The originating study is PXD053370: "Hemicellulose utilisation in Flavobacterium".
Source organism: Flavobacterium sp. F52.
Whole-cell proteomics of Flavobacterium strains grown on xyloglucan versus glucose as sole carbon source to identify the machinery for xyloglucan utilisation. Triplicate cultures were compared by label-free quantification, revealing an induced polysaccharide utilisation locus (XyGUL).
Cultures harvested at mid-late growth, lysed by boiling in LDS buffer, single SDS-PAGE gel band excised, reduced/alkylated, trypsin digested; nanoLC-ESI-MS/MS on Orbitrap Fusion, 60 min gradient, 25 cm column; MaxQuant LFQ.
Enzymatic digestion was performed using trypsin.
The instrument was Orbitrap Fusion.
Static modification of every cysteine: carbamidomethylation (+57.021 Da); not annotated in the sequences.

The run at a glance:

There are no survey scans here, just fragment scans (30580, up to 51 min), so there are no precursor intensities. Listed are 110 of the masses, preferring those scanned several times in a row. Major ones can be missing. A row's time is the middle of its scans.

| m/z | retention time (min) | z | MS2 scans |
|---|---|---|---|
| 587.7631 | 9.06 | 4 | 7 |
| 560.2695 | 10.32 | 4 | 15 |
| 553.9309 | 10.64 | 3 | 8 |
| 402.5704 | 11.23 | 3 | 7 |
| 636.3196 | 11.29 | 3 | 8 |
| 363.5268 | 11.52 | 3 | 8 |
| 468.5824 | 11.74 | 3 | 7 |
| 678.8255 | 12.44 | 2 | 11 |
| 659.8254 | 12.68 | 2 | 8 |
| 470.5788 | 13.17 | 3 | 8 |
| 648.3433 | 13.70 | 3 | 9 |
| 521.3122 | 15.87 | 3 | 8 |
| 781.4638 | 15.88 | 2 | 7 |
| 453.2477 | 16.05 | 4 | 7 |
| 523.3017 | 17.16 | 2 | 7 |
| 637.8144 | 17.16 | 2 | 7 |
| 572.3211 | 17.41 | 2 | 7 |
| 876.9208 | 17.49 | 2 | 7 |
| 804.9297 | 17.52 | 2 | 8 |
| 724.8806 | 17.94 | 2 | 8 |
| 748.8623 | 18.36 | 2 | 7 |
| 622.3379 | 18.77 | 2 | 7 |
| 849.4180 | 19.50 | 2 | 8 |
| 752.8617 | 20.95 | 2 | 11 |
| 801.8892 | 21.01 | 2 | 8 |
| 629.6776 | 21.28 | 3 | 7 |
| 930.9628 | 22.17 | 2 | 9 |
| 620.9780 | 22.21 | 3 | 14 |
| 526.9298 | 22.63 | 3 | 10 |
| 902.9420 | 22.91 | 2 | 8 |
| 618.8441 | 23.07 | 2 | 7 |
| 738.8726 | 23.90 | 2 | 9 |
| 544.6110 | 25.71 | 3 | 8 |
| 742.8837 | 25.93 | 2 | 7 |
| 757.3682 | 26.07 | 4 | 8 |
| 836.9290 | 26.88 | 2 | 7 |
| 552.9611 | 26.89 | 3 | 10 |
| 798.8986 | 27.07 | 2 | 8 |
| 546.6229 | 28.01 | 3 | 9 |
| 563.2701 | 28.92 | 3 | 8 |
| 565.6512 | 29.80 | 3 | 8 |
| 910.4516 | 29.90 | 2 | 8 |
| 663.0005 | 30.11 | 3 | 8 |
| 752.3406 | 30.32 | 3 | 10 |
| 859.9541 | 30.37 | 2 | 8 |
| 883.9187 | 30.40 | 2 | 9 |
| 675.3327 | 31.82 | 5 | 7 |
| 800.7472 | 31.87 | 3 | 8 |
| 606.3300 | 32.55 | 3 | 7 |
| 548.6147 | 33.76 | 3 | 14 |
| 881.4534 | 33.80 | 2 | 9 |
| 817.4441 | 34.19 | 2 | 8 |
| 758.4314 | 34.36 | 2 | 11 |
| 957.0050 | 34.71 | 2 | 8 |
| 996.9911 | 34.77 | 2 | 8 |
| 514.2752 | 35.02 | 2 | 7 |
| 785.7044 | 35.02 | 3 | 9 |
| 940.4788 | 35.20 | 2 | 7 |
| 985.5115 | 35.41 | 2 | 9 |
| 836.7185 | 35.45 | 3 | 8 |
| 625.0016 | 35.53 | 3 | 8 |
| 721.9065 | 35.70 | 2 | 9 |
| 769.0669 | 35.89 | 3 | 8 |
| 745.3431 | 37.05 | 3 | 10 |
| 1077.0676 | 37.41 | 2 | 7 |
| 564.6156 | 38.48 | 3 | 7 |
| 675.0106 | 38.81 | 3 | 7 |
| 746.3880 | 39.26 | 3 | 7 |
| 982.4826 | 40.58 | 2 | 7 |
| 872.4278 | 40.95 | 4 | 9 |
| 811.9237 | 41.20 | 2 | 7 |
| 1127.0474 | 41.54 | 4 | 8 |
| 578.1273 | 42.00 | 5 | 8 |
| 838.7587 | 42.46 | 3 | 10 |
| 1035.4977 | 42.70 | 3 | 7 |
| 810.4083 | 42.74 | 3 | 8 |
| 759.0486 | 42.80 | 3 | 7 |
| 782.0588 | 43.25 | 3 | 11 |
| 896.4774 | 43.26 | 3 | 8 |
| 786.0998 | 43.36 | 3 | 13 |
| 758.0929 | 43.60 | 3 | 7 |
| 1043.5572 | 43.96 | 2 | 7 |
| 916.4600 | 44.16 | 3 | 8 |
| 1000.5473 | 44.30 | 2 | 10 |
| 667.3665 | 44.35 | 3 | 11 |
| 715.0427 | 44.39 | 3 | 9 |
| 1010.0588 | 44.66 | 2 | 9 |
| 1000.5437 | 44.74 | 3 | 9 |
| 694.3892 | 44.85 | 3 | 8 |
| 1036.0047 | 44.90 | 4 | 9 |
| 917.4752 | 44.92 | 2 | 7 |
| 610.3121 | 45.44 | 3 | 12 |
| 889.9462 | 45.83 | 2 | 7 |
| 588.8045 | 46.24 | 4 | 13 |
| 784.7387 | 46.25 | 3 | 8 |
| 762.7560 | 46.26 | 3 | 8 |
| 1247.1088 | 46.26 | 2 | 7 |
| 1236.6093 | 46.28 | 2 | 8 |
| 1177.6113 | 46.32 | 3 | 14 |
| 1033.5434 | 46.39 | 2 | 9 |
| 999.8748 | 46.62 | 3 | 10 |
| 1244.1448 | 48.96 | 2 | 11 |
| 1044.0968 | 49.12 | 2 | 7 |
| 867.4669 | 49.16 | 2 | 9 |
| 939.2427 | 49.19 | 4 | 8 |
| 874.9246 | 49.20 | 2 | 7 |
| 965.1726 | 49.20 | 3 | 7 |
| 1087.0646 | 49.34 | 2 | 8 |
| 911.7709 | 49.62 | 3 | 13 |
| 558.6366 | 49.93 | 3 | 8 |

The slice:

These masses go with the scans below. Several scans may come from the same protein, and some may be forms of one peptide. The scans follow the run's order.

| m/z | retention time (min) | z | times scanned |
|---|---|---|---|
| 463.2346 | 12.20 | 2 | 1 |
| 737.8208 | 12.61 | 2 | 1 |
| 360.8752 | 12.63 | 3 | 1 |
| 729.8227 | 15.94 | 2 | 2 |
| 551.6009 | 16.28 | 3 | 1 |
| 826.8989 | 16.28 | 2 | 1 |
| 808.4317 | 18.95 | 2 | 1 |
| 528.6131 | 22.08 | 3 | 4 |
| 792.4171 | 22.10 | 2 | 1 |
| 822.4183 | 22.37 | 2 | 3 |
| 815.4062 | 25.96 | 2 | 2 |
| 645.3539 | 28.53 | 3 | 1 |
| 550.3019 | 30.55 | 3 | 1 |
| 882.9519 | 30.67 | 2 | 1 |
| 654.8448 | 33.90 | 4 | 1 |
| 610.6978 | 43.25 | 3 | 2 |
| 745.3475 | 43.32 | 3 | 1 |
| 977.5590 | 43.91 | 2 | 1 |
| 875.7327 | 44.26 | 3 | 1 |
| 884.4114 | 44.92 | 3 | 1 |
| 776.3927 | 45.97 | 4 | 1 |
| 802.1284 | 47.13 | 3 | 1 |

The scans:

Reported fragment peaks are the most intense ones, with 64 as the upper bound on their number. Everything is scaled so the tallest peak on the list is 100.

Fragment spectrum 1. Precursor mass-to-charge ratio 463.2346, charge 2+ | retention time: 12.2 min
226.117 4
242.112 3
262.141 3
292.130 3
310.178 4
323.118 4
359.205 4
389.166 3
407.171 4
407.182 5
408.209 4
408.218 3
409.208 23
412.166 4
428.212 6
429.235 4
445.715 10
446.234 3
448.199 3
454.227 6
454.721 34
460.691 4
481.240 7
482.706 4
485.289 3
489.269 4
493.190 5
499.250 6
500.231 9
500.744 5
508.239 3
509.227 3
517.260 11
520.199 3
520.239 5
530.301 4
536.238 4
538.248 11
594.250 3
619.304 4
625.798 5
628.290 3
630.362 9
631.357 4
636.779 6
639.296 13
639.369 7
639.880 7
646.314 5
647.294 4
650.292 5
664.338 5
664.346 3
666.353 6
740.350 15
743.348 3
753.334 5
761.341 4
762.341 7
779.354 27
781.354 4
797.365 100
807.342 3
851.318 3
Annotated peaks: 262.141 [y(2) +DK]; 409.208 [y(3) +F]; 538.248 [y(4) +E]; 639.296 [y(5) +T]; 740.350 [y(6) +T]; 797.365 [y(7) +G]; 517.260 [b(5)]; 664.338 [b(6) +F]; 779.354 [b(7) +D]; 520.239 [y(4)-18]; 499.250 [b(5)-18]; 500.231 [b(5)-17]; 646.314 [b(6)-18]; 647.294 [b(6)-17]; 761.341 [b(7)-18]; 489.269 [a(5)]; 454.227 [parent-18(2+)]; 454.721 [parent-17(2+)]; 389.166 [internal GTTE]; 493.190 [internal TEFD]
Match: KGTTEFDK (confidence 0.99)
Protein: DUF4374 domain-containing protein (SAMN02927916_4175, A0ABY0M261, Flavobacterium anhuiense)

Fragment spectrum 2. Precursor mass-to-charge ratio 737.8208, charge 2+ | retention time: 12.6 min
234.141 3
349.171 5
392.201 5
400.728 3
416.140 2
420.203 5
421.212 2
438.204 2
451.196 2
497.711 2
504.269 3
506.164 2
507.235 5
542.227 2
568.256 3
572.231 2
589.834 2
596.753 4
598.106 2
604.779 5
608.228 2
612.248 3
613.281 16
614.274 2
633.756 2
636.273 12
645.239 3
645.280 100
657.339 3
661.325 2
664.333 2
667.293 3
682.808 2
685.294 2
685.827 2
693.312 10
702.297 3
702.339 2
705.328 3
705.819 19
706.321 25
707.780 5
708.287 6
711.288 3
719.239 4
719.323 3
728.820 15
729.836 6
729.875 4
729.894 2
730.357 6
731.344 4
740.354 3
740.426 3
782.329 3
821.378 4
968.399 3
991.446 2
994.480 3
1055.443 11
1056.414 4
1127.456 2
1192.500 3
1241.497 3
Annotated peaks: 234.141 [y(2) +SK]; 349.171 [y(3) +D]; 693.312 [y(6) +WSA]; 821.378 [y(8) +GA]; 1192.500 [y(11) +HSM[Oxidation]]; 596.753 [y(11)(2+)]; 645.280 [y(12)(2+) +P]; 702.297 [y(13)(2+) +N]; 420.203 [b(4)]; 507.235 [b(5) +S]; 711.288 [b(7) +M[Oxidation]G]; 782.329 [b(8) +A]; 968.399 [b(9) +W]; 1055.443 [b(10) +S]; 1241.497 [b(12) +AD]; 991.446 [y(10)-64]; 613.281 [y(12)-64(2+)]; 636.273 [y(12)-18(2+)]; 612.248 [b(12)-18(2+)]; 392.201 [a(4)]; 705.819 [parent-64(2+)]; 728.820 [parent-18(2+)]; 706.321 [parent-64(2+) iso1]
Match: ANPHSM[Oxidation]GAWSADSK (confidence 0.99)
Protein: Isocitrate dehydrogenase [NADP] (SAMN02927916_1731, A0ABY0LKU1, Flavobacterium anhuiense)

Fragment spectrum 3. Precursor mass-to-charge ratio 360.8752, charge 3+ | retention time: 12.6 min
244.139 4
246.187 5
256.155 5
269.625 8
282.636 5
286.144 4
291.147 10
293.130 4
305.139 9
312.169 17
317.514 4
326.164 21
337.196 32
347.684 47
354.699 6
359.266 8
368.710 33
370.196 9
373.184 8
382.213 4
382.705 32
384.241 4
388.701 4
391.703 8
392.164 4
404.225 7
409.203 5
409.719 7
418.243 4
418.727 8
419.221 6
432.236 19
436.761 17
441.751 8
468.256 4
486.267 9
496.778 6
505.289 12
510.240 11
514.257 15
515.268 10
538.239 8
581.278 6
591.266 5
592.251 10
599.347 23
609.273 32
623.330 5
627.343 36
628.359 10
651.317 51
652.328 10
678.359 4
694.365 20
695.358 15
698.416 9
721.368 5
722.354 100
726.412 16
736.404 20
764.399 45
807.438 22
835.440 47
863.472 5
Annotated peaks: 359.266 [y(3) +IVK]; 436.761 [y(7)(2+)]; 505.289 [y(8)(2+) +H]; 337.196 [y(8)(3+)]; 609.273 [b(5)]; 305.139 [b(5)(2+)]; 722.354 [b(6) +L]; 835.440 [b(7) +I]; 496.778 [y(8)-17(2+)]; 591.266 [b(5)-18]; 592.251 [b(5)-17]; 581.278 [a(5)]; 694.365 [a(6)]; 514.257 [internal DREL]
Match: AHDRELIVK (confidence 0.98)
Protein: Isocitrate dehydrogenase [NADP] (SAMN02927916_1731, A0ABY0LKU1, Flavobacterium anhuiense)

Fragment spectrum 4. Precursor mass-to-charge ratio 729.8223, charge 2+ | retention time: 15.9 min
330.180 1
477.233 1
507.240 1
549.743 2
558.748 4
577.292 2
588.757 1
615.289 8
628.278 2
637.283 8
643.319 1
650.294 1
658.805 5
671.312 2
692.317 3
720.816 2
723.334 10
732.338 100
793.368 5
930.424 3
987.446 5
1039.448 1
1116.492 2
Compared with scan 2, this peptide measures about 16.00 Da lighter. Shared peaks include that scan's b(5). Shifted by that mass, divided by the ion's charge: that scan's b(10) to 1039.448, y(11)(2+) to 588.757, y(12)(2+) to 637.283.
Annotated peaks: 588.757 [y(11)(2+)]; 637.283 [y(12)(2+) +P]; 507.240 [b(5)]; 1039.448 [b(10)]; 628.278 [y(12)-18(2+)]; 720.816 [parent-18(2+)]
Match: ANPHSMGAWSADSK (confidence 0.90)
Protein: Isocitrate dehydrogenase [NADP] (SAMN02927916_1731, A0ABY0LKU1, Flavobacterium anhuiense)

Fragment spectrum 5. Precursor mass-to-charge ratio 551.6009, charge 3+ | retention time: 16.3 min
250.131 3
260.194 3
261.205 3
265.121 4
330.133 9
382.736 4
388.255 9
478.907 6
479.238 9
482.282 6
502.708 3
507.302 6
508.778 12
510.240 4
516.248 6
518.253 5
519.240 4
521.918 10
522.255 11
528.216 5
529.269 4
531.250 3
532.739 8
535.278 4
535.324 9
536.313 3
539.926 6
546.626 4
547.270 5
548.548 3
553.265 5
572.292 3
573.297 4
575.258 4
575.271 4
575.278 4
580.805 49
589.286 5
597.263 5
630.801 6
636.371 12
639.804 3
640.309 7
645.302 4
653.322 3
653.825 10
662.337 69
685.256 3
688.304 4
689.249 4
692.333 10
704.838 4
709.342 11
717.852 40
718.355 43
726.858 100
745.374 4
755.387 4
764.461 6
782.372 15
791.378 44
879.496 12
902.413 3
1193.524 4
Annotated peaks: 260.194 [y(2) +IK]; 388.255 [y(3) +Q]; 535.324 [y(4) +F]; 636.371 [y(5) +T]; 764.461 [y(6) +K]; 382.736 [y(6)(2+)]; 879.496 [y(7) +D]; 508.778 [y(8)(2+) +H]; 580.805 [y(10)(2+) +GS]; 662.337 [y(11)(2+) +Y]; 726.858 [y(12)(2+) +E]; 791.378 [y(13)(2+) +E]; 330.133 [b(3) +AEE]; 572.292 [y(10)-17(2+)]; 653.825 [y(11)-17(2+)]; 717.852 [y(12)-18(2+)]; 782.372 [y(13)-18(2+)]; 688.304 [b(12)-18(2+)]; 718.355 [y(12)-18(2+) iso1]
Match: AEEYGSHDKTFQIK (confidence 0.99)
Protein: Isocitrate dehydrogenase [NADP] (SAMN02927916_1731, A0ABY0LKU1, Flavobacterium anhuiense)

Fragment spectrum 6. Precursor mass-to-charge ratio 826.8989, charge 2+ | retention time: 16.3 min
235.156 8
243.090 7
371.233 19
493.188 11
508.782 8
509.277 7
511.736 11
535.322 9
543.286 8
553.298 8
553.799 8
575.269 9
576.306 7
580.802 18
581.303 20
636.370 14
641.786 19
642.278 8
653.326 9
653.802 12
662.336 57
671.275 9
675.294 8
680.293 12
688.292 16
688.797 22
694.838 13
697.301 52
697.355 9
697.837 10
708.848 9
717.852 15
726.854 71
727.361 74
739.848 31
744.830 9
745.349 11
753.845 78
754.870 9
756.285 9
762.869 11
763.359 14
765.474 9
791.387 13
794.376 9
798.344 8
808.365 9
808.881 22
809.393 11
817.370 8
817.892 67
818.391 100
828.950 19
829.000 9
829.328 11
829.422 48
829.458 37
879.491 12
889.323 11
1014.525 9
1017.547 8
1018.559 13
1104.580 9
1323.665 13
Same neutral mass as scan 5, in a different charge state and at about the same time. The peaks in common include that scan's y(4), y(5), y(7), y(8)(2+), y(10)(2+), y(11)(2+), y(12)(2+) and y(13)(2+).
Annotated peaks: 535.322 [y(4)]; 636.370 [y(5) +T]; 879.491 [y(7) +DK]; 508.782 [y(8)(2+) +H]; 580.802 [y(10)(2+) +GS]; 1323.665 [y(11) +Y]; 662.336 [y(11)(2+)]; 726.854 [y(12)(2+) +E]; 791.387 [y(13)(2+) +E]; 493.188 [b(4)]; 889.323 [b(8)]; 697.301 [b(12)(2+)]; 753.845 [b(13)(2+) +I]; 371.233 [y(3)-17]; 543.286 [y(9)-18(2+)]; 653.326 [y(11)-18(2+)]; 717.852 [y(12)-18(2+)]; 756.285 [b(7)-18]; 688.292 [b(12)-18(2+)]; 688.797 [b(12)-17(2+)]; 744.830 [b(13)-18(2+)]; 817.892 [parent-18(2+)]; 818.391 [parent-17(2+)]; 581.303 [y(10)(2+) iso1]; 727.361 [y(12)(2+) iso1]
Match: AEEYGSHDKTFQIK (confidence 0.99)
Protein: Isocitrate dehydrogenase [NADP] (SAMN02927916_1731, A0ABY0LKU1, Flavobacterium anhuiense)

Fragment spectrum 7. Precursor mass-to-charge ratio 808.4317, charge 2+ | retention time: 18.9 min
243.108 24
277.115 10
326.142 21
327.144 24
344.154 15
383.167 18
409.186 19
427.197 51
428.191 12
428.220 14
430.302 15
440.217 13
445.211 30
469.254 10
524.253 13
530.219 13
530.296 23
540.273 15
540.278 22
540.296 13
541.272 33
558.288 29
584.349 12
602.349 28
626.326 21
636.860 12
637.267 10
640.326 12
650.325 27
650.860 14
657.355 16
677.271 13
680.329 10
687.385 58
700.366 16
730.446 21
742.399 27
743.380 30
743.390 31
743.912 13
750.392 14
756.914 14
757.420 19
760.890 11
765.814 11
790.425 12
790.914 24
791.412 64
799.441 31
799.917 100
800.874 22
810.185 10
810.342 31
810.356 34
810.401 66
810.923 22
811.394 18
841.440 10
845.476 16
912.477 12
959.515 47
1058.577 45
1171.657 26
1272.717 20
Annotated peaks: 430.302 [y(4)]; 602.349 [y(6) +GD]; 730.446 [y(7) +K]; 845.476 [y(8) +D]; 959.515 [y(9) +N]; 1058.577 [y(10) +V]; 1171.657 [y(11) +L]; 1272.717 [y(12) +T]; 636.860 [y(12)(2+)]; 687.385 [y(13)(2+) +T]; 243.108 [b(2) +NQ]; 344.154 [b(3) +T]; 558.288 [b(5) +TL]; 657.355 [b(6) +V]; 650.325 [b(12)(2+)]; 326.142 [b(3)-18]; 427.197 [b(4)-18]; 540.278 [b(5)-18]; 640.326 [b(6)-17]; 530.296 [a(5)]; 799.917 [parent-17(2+)]
Match: NQTTLVNDKGDLVAK (confidence 0.99)

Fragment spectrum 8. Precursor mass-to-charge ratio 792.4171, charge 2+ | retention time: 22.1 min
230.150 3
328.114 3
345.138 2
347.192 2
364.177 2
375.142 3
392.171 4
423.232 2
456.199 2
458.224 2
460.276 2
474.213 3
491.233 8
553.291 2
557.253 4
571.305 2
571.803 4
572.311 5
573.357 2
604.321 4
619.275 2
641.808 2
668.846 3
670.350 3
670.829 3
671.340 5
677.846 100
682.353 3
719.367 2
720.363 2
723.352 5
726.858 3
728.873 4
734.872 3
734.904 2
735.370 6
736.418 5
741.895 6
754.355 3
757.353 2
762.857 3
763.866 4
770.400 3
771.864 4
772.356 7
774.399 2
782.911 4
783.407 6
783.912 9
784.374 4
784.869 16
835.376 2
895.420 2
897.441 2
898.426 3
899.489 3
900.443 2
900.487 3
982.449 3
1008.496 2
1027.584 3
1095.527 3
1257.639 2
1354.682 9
Annotated peaks: 347.192 [y(3) +AEK]; 460.276 [y(4) +L]; 573.357 [y(5) +L]; 736.418 [y(6) +Y]; 899.489 [y(7) +Y]; 1027.584 [y(8) +K]; 571.803 [y(9)(2+) +D]; 1257.639 [y(10) +D]; 1354.682 [y(11) +P]; 677.846 [y(11)(2+)]; 741.895 [y(12)(2+) +K]; 230.150 [b(2) +TK]; 557.253 [b(5) +PDD]; 719.367 [b(12)(2+)]; 668.846 [y(11)-18(2+)]; 783.407 [parent-18(2+)]; 783.912 [parent-17(2+)]; 328.114 [internal PDD]; 619.275 [internal PDDKY]; 900.487 [y(7) iso1]
Match: TKPDDKYYLLAEK (confidence 0.99)

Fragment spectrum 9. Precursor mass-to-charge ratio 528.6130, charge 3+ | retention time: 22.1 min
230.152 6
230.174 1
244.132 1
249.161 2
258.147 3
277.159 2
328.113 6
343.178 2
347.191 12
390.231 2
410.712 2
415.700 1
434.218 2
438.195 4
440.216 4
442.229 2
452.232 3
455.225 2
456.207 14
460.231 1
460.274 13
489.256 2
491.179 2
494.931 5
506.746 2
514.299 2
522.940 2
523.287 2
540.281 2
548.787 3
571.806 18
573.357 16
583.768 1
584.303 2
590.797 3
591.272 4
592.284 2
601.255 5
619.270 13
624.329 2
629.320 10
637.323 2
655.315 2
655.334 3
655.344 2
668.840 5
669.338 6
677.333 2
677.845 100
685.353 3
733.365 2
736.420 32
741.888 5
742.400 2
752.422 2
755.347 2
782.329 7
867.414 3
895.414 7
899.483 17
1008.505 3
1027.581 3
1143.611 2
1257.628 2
Same neutral mass as scan 8, in a different charge state and at about the same time. The peaks in common include that scan's y(5), y(6), y(7), y(8), y(9)(2+), y(10), y(11)(2+) and y(12)(2+).
Annotated peaks: 347.191 [y(3) +AEK]; 460.274 [y(4) +L]; 573.357 [y(5) +L]; 736.420 [y(6) +Y]; 899.483 [y(7) +Y]; 1027.581 [y(8) +K]; 514.299 [y(8)(2+)]; 571.806 [y(9)(2+) +D]; 1257.628 [y(10) +D]; 629.320 [y(10)(2+)]; 677.845 [y(11)(2+) +P]; 452.232 [y(11)(3+)]; 741.888 [y(12)(2+) +K]; 494.931 [y(12)(3+)]; 230.152 [b(2) +TK]; 442.229 [b(4) +PD]; 685.353 [b(6) +DK]; 343.178 [b(6)(2+)]; 258.147 [y(2)-18]; 668.840 [y(11)-18(2+)]; 669.338 [y(11)-17(2+)]; 415.700 [b(7)-18(2+)]; 522.940 [parent-17(3+)]; 328.113 [internal PDD]; 440.216 [internal YYL]; 455.225 [internal KYY]; 456.207 [internal KPDD]; 619.270 [internal PDDKY]; 782.329 [internal PDDKYY]
Match: TKPDDKYYLLAEK (confidence 0.99)

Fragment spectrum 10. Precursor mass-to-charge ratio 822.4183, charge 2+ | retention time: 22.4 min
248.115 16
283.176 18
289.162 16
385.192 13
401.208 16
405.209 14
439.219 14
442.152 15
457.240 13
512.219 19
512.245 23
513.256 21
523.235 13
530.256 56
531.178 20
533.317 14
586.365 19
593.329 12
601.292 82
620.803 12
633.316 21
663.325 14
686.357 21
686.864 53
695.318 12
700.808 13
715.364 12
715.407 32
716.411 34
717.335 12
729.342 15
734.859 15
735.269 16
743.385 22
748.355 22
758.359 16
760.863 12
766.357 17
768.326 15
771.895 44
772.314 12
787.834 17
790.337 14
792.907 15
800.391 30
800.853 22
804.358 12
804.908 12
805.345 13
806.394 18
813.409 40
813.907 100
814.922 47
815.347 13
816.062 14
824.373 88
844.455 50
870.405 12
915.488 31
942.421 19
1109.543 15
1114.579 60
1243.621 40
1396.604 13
Annotated peaks: 289.162 [y(2) +NR]; 586.365 [y(5) +ALL]; 715.407 [y(6) +E]; 844.455 [y(7) +E]; 915.488 [y(8) +A]; 1114.579 [y(10) +AQ]; 1243.621 [y(11) +E]; 686.357 [y(12)(2+) +K]; 743.385 [y(13)(2+) +N]; 771.895 [y(14)(2+) +G]; 401.208 [b(4)]; 530.256 [b(5) +E]; 601.292 [b(6) +A]; 729.342 [b(7) +Q]; 800.391 [b(8) +A]; 512.245 [b(5)-18]; 813.409 [parent-18(2+)]; 813.907 [parent-17(2+)]; 457.240 [internal KEAQ]
Match: TGNKEAQAEEALLNR (confidence 0.99)
Protein: Ribosome-binding ATPase YchF (ychF, A0AAC9CWP7, Flavobacterium anhuiense)

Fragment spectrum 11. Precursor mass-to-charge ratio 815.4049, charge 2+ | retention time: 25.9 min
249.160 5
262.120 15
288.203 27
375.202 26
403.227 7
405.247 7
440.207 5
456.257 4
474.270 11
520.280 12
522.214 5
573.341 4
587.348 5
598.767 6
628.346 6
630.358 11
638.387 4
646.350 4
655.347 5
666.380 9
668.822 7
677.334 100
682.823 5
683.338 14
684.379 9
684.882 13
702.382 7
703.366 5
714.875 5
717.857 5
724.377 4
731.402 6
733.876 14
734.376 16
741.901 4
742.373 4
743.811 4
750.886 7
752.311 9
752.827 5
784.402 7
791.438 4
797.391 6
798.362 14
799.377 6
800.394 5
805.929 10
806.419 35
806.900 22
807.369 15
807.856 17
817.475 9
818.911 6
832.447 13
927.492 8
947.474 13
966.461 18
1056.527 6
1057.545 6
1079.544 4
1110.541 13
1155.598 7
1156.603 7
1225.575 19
Annotated peaks: 288.203 [y(2) +IR]; 403.227 [y(3) +D]; 630.358 [y(5) +NL]; 731.402 [y(6) +T]; 832.447 [y(7) +T]; 947.474 [y(8) +D]; 1110.541 [y(9) +Y]; 1225.575 [y(10) +D]; 677.334 [y(11)(2+) +K]; 733.876 [y(12)(2+) +L]; 405.247 [b(3) +YLK]; 520.280 [b(4) +D]; 683.338 [b(5) +Y]; 798.362 [b(6) +D]; 668.822 [y(11)-17(2+)]; 249.160 [a(2)]; 655.347 [a(5)]; 806.900 [parent-17(2+)]; 522.214 [internal KDYD]; 734.376 [y(12)(2+) iso1]
Match: YLKDYDTTNLDIR (confidence 0.99)
Protein: Isocitrate dehydrogenase [NADP] (SAMN02927916_1731, A0ABY0LKU1, Flavobacterium anhuiense)

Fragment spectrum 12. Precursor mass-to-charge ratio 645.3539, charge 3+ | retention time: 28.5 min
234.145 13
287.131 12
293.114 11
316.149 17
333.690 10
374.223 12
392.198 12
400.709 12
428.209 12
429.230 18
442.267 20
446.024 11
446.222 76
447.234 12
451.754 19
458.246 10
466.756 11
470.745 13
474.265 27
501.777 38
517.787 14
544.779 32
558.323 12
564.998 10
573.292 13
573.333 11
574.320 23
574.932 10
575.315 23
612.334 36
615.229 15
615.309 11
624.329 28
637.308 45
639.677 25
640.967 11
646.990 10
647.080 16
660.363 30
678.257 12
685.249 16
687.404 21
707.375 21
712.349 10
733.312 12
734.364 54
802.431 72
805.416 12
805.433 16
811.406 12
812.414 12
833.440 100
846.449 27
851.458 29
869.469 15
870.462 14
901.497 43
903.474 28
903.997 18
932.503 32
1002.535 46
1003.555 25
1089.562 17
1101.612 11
Annotated peaks: 234.145 [y(2) +SK]; 446.222 [y(4) +PD]; 574.320 [y(5) +K]; 687.404 [y(6) +L]; 802.431 [y(7) +D]; 901.497 [y(8) +V]; 1002.535 [y(9) +T]; 501.777 [y(9)(2+)]; 1101.612 [y(10) +V]; 811.406 [y(14)(2+)]; 903.474 [y(16)(2+) +AI]; 442.267 [b(4)]; 734.364 [b(6) +YE]; 833.440 [b(7) +V]; 932.503 [b(8) +V]; 466.756 [b(8)(2+)]; 624.329 [b(11)(2+) +TVD]; 428.209 [y(4)-18]; 458.246 [b(8)-17(2+)]; 639.677 [parent-17(3+)]; 293.114 [internal EY]; 316.149 [internal TVD]; 429.230 [internal EVVT]
Match: KAIEYEVVTVDLKPDSK (confidence 0.99)
Probably co-isolated: QTDTWSVGLER/2 at m/z 646.32, with 474.265 [y(4)]; 573.333 [y(5)]; 660.363 [y(6)]; 846.449 [y(7)]

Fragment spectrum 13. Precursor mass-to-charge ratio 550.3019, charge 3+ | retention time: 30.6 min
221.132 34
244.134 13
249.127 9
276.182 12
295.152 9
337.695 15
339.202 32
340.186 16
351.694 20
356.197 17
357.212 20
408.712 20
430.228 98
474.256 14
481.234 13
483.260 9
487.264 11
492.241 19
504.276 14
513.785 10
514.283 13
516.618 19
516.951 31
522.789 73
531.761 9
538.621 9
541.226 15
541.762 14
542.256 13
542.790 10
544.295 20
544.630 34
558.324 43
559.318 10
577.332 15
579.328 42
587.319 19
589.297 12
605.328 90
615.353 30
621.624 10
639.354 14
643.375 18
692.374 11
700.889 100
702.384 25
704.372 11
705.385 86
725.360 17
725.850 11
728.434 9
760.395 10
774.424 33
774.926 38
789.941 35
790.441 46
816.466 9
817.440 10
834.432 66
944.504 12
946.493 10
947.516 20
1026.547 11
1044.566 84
Annotated peaks: 430.228 [y(4)]; 558.324 [y(5) +K]; 705.385 [y(6) +F]; 834.432 [y(7) +E]; 947.516 [y(8) +L]; 474.256 [y(8)(2+)]; 1044.566 [y(9) +P]; 522.789 [y(9)(2+)]; 579.328 [y(10)(2+) +L]; 643.375 [y(11)(2+) +K]; 700.889 [y(12)(2+) +D]; 774.424 [y(13)(2+) +F]; 516.618 [y(13)(3+)]; 492.241 [b(4)]; 605.328 [b(5) +L]; 702.384 [b(6) +P]; 351.694 [b(6)(2+)]; 944.504 [b(8) +LE]; 408.712 [y(7)-18(2+)]; 1026.547 [y(9)-18]; 513.785 [y(9)-18(2+)]; 692.374 [y(12)-17(2+)]; 587.319 [b(5)-18]; 577.332 [a(5)]; 544.295 [parent-18(3+)]; 544.630 [parent-17(3+)]; 340.186 [internal PLE]; 357.212 [internal DKL]; 504.276 [internal FDKL]; 514.283 [y(9)-18(2+) iso1]; 516.951 [y(13)(3+) iso1]; 774.926 [y(13)(2+) iso1]
Match: TFDKLPLEFKPGEK (confidence 0.99)

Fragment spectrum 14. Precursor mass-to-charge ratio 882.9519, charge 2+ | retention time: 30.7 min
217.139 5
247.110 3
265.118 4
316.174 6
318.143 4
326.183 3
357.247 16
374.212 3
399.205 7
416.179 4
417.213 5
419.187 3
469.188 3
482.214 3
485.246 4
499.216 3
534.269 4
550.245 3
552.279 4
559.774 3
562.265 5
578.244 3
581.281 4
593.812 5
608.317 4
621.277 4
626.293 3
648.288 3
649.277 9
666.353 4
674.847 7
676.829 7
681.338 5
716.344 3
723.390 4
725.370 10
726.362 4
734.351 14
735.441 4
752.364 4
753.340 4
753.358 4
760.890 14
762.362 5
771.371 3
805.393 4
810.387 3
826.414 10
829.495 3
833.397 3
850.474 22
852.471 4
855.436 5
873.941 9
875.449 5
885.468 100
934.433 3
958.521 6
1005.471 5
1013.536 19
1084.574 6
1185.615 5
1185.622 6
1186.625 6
Annotated peaks: nothing assigned
Match: no reliable match
Seems to contain ions of: ADIDYALAEAHTTYGR/2 at m/z 883.92, with 578.244 [b(5)]; 762.362 [b(7)]; 805.393 [y(7)]; 934.433 [y(8)]; 1005.471 [y(9)]

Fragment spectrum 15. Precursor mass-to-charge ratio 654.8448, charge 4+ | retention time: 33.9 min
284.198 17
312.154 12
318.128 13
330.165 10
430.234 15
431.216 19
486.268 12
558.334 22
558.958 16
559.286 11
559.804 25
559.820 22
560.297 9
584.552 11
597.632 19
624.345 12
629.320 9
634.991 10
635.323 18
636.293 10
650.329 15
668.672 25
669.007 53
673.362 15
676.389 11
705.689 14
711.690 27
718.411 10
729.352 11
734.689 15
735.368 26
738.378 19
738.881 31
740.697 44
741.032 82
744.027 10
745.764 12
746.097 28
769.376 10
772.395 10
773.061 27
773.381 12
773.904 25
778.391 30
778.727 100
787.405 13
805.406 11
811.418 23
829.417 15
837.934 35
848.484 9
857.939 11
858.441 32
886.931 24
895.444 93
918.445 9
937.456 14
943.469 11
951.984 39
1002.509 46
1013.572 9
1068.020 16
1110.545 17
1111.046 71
Annotated peaks: 430.234 [y(4)]; 558.334 [y(5) +K]; 673.362 [y(6) +D]; 787.405 [y(7) +N]; 858.441 [y(8) +A]; 486.268 [y(9)(2+) +L]; 559.804 [y(10)(2+) +F]; 738.378 [y(13)(2+) +NDK]; 773.904 [y(14)(2+) +A]; 837.934 [y(15)(2+) +Q]; 558.958 [y(15)(3+)]; 895.444 [y(16)(2+) +D]; 951.984 [y(17)(2+) +L]; 634.991 [y(17)(3+)]; 1002.509 [y(18)(2+) +T]; 668.672 [y(18)(3+)]; 711.690 [y(19)(3+) +E]; 1110.545 [y(20)(2+) +S]; 740.697 [y(20)(3+)]; 778.391 [y(21)(3+) +L]; 811.418 [y(22)(3+) +V]; 284.198 [b(3) +AIV]; 829.417 [y(15)-17(2+)]; 886.931 [y(16)-17(2+)]; 943.469 [y(17)-17(2+)]; 312.154 [internal LSE-18]; 318.128 [internal SET]; 330.165 [internal LSE]; 431.216 [internal LSET]; 635.323 [y(17)(3+) iso1]; 669.007 [y(18)(3+) iso1]; 738.881 [y(13)(2+) iso1]; 741.032 [y(20)(3+) iso1]
Match: AIVLSETLDQANDKFLANDKSPAR (confidence 0.99)
Protein: Isocitrate dehydrogenase [NADP] (SAMN02927916_1731, A0ABY0LKU1, Flavobacterium anhuiense)

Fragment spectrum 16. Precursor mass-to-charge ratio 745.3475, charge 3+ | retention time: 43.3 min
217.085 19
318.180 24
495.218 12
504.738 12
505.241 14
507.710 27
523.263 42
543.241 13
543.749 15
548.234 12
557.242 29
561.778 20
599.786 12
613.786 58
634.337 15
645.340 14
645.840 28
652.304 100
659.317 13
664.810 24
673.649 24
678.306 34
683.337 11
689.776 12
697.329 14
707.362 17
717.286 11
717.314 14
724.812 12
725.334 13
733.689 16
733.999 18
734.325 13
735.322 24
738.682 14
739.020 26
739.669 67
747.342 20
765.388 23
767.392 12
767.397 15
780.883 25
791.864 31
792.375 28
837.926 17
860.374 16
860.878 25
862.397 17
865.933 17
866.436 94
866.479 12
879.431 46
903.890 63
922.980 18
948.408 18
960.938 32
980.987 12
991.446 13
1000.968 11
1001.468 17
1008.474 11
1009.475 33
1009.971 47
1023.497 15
Annotated peaks: 523.263 [y(4)]; 652.304 [y(5) +E]; 765.388 [y(6) +L]; 879.431 [y(7) +N]; 1008.474 [y(8) +E]; 504.738 [y(8)(2+)]; 1009.475 [y(16)(2+)]; 217.085 [b(2) +TD]; 507.710 [b(8)(2+)]; 557.242 [b(9)(2+) +V]; 613.786 [b(10)(2+) +L]; 678.306 [b(11)(2+) +E]; 735.322 [b(12)(2+) +N]; 791.864 [b(13)(2+) +L]; 862.397 [y(7)-17]; 991.446 [y(8)-17]; 683.337 [y(11)-18(2+)]; 1000.968 [y(16)-17(2+)]; 548.234 [b(9)-18(2+)]; 739.669 [parent-17(3+)]; 505.241 [y(8)(2+) iso1]; 1001.468 [y(16)-17(2+) iso1]; 1009.971 [y(16)(2+) iso1]
Match: TDEDFRSYVLENLENFSR (confidence 0.90)

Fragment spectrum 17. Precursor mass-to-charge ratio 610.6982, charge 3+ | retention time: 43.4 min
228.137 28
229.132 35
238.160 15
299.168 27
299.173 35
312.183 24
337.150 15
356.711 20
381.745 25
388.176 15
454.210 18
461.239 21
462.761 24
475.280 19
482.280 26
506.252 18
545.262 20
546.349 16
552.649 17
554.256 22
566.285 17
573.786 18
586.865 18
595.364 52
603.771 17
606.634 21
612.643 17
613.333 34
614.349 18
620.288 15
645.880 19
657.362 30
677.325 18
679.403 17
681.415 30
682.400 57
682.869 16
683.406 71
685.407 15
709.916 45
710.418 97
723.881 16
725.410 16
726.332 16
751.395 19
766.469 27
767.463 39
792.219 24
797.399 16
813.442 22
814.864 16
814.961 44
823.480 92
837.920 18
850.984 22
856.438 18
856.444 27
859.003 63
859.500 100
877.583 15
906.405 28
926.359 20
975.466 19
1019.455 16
Annotated peaks: 381.745 [y(6)(2+)]; 595.364 [y(10)(2+)]; 645.880 [y(11)(2+) +T]; 681.415 [y(12)(2+) +A]; 709.916 [y(13)(2+) +G]; 766.469 [y(14)(2+) +L]; 823.480 [y(15)(2+) +N]; 859.003 [y(16)(2+) +A]; 299.173 [b(3) +IAN]; 856.444 [b(9)]; 586.865 [y(10)-17(2+)]; 814.961 [y(15)-17(2+)]; 299.168 [internal ANL]; 859.500 [y(16)(2+) iso1]
Match: IANLGATTNVLLNFLKK (confidence 0.99)

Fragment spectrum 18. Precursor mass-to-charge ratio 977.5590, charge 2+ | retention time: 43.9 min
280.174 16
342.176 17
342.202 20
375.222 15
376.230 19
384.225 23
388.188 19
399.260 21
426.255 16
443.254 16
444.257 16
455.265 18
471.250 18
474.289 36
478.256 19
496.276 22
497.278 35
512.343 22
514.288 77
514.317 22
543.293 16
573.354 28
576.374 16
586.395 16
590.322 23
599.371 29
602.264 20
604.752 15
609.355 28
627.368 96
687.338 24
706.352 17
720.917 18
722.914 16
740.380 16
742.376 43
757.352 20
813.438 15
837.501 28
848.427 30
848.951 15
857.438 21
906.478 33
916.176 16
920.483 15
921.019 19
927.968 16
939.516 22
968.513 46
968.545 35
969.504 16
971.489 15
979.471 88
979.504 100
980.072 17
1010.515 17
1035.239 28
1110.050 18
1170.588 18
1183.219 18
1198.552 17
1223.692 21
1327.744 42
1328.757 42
Annotated peaks: 586.395 [y(5)]; 1327.744 [y(12)]; 720.917 [y(13)(2+) +L]; 921.019 [y(17)(2+)]; 399.260 [b(4)]; 514.288 [b(5) +D]; 627.368 [b(6) +L]; 837.501 [b(8) +PL]; 496.276 [b(5)-18]; 609.355 [b(6)-18]; 599.371 [a(6)]; 968.545 [parent-18(2+)]; 342.202 [internal LDL]; 1328.757 [y(12) iso1]
Match: LTALDLPLSEDSLNVIIK (confidence 0.90)

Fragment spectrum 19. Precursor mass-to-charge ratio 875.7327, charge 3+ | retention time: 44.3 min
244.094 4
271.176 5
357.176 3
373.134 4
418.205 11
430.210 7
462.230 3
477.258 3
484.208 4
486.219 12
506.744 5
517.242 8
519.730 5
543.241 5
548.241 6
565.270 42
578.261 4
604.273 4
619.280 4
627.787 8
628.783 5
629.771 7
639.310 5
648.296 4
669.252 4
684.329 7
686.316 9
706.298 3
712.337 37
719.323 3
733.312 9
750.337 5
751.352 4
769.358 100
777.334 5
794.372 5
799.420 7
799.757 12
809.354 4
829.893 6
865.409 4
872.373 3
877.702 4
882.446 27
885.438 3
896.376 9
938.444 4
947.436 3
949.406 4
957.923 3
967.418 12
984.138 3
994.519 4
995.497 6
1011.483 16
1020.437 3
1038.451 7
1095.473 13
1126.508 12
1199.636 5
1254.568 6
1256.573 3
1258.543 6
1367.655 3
Annotated peaks: 418.205 [y(3) +ENR]; 565.270 [y(4) +F]; 712.337 [y(5) +F]; 769.358 [y(6) +G]; 882.446 [y(7) +L]; 1011.483 [y(8) +E]; 1126.508 [y(9) +D]; 1254.568 [y(10) +Q]; 627.787 [y(10)(2+)]; 1367.655 [y(11) +I]; 684.329 [y(11)(2+)]; 794.372 [y(13)(2+) +GY]; 829.893 [y(14)(2+) +A]; 865.409 [y(15)(2+) +A]; 430.210 [b(5)]; 517.242 [b(6) +S]; 604.273 [b(7) +S]; 733.312 [b(8) +E]; 896.376 [b(9) +Y]; 967.418 [b(10) +A]; 1038.451 [b(11) +A]; 1095.473 [b(12) +G]; 1258.543 [b(13) +Y]; 548.241 [y(4)-17]; 751.352 [y(6)-18]; 619.280 [y(10)-17(2+)]; 949.406 [b(10)-18]; 1020.437 [b(11)-18]; 244.094 [internal QD]; 357.176 [internal IQD]; 373.134 [internal QDE]; 462.230 [internal GYIQ]; 486.219 [internal IQDE]
Match: AGGIMSSEYAAGYIQDELGFFENR (confidence 0.99)

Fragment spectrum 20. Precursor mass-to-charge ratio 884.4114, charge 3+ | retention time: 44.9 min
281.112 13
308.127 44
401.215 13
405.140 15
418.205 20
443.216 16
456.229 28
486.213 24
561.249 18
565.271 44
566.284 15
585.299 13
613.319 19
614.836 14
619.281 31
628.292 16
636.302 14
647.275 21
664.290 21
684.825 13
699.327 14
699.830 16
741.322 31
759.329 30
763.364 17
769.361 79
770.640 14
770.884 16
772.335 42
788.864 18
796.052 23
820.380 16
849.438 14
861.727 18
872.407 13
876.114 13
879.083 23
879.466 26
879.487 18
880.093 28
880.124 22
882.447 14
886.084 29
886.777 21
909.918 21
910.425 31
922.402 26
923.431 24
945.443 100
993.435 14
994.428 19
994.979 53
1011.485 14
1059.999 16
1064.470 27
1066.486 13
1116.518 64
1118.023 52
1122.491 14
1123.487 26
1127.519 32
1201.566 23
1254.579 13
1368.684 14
Annotated peaks: 418.205 [y(3) +ENR]; 565.271 [y(4) +F]; 769.361 [y(6) +GF]; 882.447 [y(7) +L]; 1011.485 [y(8) +E]; 1254.579 [y(10) +QD]; 456.229 [b(5)]; 759.329 [b(8) +SSE]; 922.402 [b(9) +Y]; 993.435 [b(10) +A]; 1064.470 [b(11) +A]; 619.281 [y(10)-17(2+)]; 741.322 [b(8)-18]
Match: [Delta:H(2)C(2)]-AGGIMSSEYAAGYIQDELGFFENR (confidence 0.35); else something unlisted (confidence 0.65)

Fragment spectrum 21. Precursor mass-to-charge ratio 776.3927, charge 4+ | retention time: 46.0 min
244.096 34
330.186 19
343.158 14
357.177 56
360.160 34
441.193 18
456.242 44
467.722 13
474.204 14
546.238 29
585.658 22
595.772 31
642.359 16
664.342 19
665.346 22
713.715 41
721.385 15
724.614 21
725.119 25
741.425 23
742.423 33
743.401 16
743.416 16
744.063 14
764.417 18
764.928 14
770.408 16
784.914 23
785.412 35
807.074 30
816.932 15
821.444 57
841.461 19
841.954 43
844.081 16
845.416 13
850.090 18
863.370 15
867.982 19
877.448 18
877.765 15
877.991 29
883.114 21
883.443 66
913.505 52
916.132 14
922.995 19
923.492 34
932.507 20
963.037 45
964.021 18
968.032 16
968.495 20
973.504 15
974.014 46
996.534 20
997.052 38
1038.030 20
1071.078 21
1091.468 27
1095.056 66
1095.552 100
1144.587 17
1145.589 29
Annotated peaks: 664.342 [y(11)(2+)]; 784.914 [y(13)(2+) +QI]; 841.461 [y(14)(2+) +L]; 922.995 [y(15)(2+) +Y]; 973.504 [y(16)(2+) +T]; 1038.030 [y(17)(2+) +E]; 1095.056 [y(18)(2+) +N]; 1144.587 [y(19)(2+) +V]; 807.074 [y(20)(3+) +M]; 850.090 [y(21)(3+) +E]; 883.114 [y(22)(3+) +V]; 916.132 [y(23)(3+) +V]; 244.096 [b(3) +GAD]; 357.177 [b(4) +L]; 456.242 [b(5) +V]; 343.158 [internal VNE]; 360.160 [internal VEM]; 785.412 [y(13)(2+) iso1]; 923.492 [y(15)(2+) iso1]; 1095.552 [y(18)(2+) iso1]
Match: GADLVVEMVNETYLQIVDKTEEQTLHK (confidence 0.99)

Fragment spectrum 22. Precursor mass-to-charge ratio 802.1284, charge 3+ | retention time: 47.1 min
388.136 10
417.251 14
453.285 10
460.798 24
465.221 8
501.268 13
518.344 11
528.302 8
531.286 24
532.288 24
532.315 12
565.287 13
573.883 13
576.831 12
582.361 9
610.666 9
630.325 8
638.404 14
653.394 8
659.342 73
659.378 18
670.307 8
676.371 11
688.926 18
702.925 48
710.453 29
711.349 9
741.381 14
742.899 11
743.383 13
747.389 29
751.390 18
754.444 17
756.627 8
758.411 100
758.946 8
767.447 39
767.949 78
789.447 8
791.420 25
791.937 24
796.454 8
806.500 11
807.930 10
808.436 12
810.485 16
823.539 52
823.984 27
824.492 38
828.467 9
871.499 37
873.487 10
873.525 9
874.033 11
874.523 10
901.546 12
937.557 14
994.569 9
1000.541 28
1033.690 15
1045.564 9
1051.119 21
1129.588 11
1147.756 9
Annotated peaks: 417.251 [y(3) +IER]; 531.286 [y(4) +N]; 659.342 [y(5) +Q]; 758.411 [y(6) +V]; 871.499 [y(7) +I]; 1000.541 [y(8) +E]; 1129.588 [y(9) +E]; 565.287 [y(9)(2+)]; 742.899 [y(12)(2+) +LIE]; 791.420 [y(13)(2+) +P]; 710.453 [b(7)]; 823.539 [b(8) +L]; 460.798 [b(9)(2+) +P]; 1033.690 [b(10) +L]; 573.883 [b(11)(2+) +I]; 638.404 [b(12)(2+) +E]; 702.925 [b(13)(2+) +E]; 767.447 [b(14)(2+) +E]; 823.984 [b(15)(2+) +I]; 873.525 [b(16)(2+) +V]; 937.557 [b(17)(2+) +Q]; 994.569 [b(18)(2+) +N]; 1051.119 [b(19)(2+) +I]; 741.381 [y(6)-17]; 806.500 [b(8)-17]; 758.946 [b(14)-17(2+)]; 796.454 [parent-17(3+)]; 388.136 [internal EEE]; 711.349 [internal PLIEEE]; 824.492 [b(15)(2+) iso1]; 874.033 [b(16)(2+) iso1]
Match: KLQVGAILPLIEEEIVQNIER (confidence 0.99)

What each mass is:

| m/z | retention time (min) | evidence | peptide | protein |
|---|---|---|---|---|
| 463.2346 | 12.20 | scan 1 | KGTTEFDK | DUF4374 domain-containing protein (A0ABY0M261) |
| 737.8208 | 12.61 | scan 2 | ANPHSM[Oxidation]GAWSADSK | Isocitrate dehydrogenase [NADP] (A0ABY0LKU1) |
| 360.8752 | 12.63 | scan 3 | AHDRELIVK | Isocitrate dehydrogenase [NADP] (A0ABY0LKU1) |
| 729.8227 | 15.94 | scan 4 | ANPHSMGAWSADSK | Isocitrate dehydrogenase [NADP] (A0ABY0LKU1) |
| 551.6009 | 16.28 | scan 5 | AEEYGSHDKTFQIK | Isocitrate dehydrogenase [NADP] (A0ABY0LKU1) |
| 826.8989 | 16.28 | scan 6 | AEEYGSHDKTFQIK | Isocitrate dehydrogenase [NADP] (A0ABY0LKU1) |
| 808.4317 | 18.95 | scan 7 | NQTTLVNDKGDLVAK | - |
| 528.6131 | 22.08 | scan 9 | TKPDDKYYLLAEK | - |
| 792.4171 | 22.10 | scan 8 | TKPDDKYYLLAEK | - |
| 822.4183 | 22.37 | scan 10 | TGNKEAQAEEALLNR | ychF |
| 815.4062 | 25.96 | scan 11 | YLKDYDTTNLDIR | Isocitrate dehydrogenase [NADP] (A0ABY0LKU1) |
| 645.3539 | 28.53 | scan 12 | KAIEYEVVTVDLKPDSK | - |
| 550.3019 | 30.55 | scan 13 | TFDKLPLEFKPGEK | - |
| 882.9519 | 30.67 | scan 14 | unknown | - |
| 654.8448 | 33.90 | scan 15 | AIVLSETLDQANDKFLANDKSPAR | Isocitrate dehydrogenase [NADP] (A0ABY0LKU1) |
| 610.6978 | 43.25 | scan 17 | IANLGATTNVLLNFLKK | - |
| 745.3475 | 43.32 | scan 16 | TDEDFRSYVLENLENFSR | - |
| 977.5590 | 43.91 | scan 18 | LTALDLPLSEDSLNVIIK | - |
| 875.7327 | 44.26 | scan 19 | AGGIMSSEYAAGYIQDELGFFENR | - |
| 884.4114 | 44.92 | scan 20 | [Delta:H(2)C(2)]-AGGIMSSEYAAGYIQDELGFFENR (only a guess) | - |
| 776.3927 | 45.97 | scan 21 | GADLVVEMVNETYLQIVDKTEEQTLHK | - |
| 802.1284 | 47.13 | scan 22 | KLQVGAILPLIEEEIVQNIER | - |

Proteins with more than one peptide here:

- Scans 2, 3, 4, 5, 6, 11 and 15: 5 peptides of Isocitrate dehydrogenase [NADP] (SAMN02927916_1731, A0ABY0LKU1, Flavobacterium anhuiense). These scans cover residues 157-170, 415-428, 491-499, 503-515 and 624-647 of its 739 residues.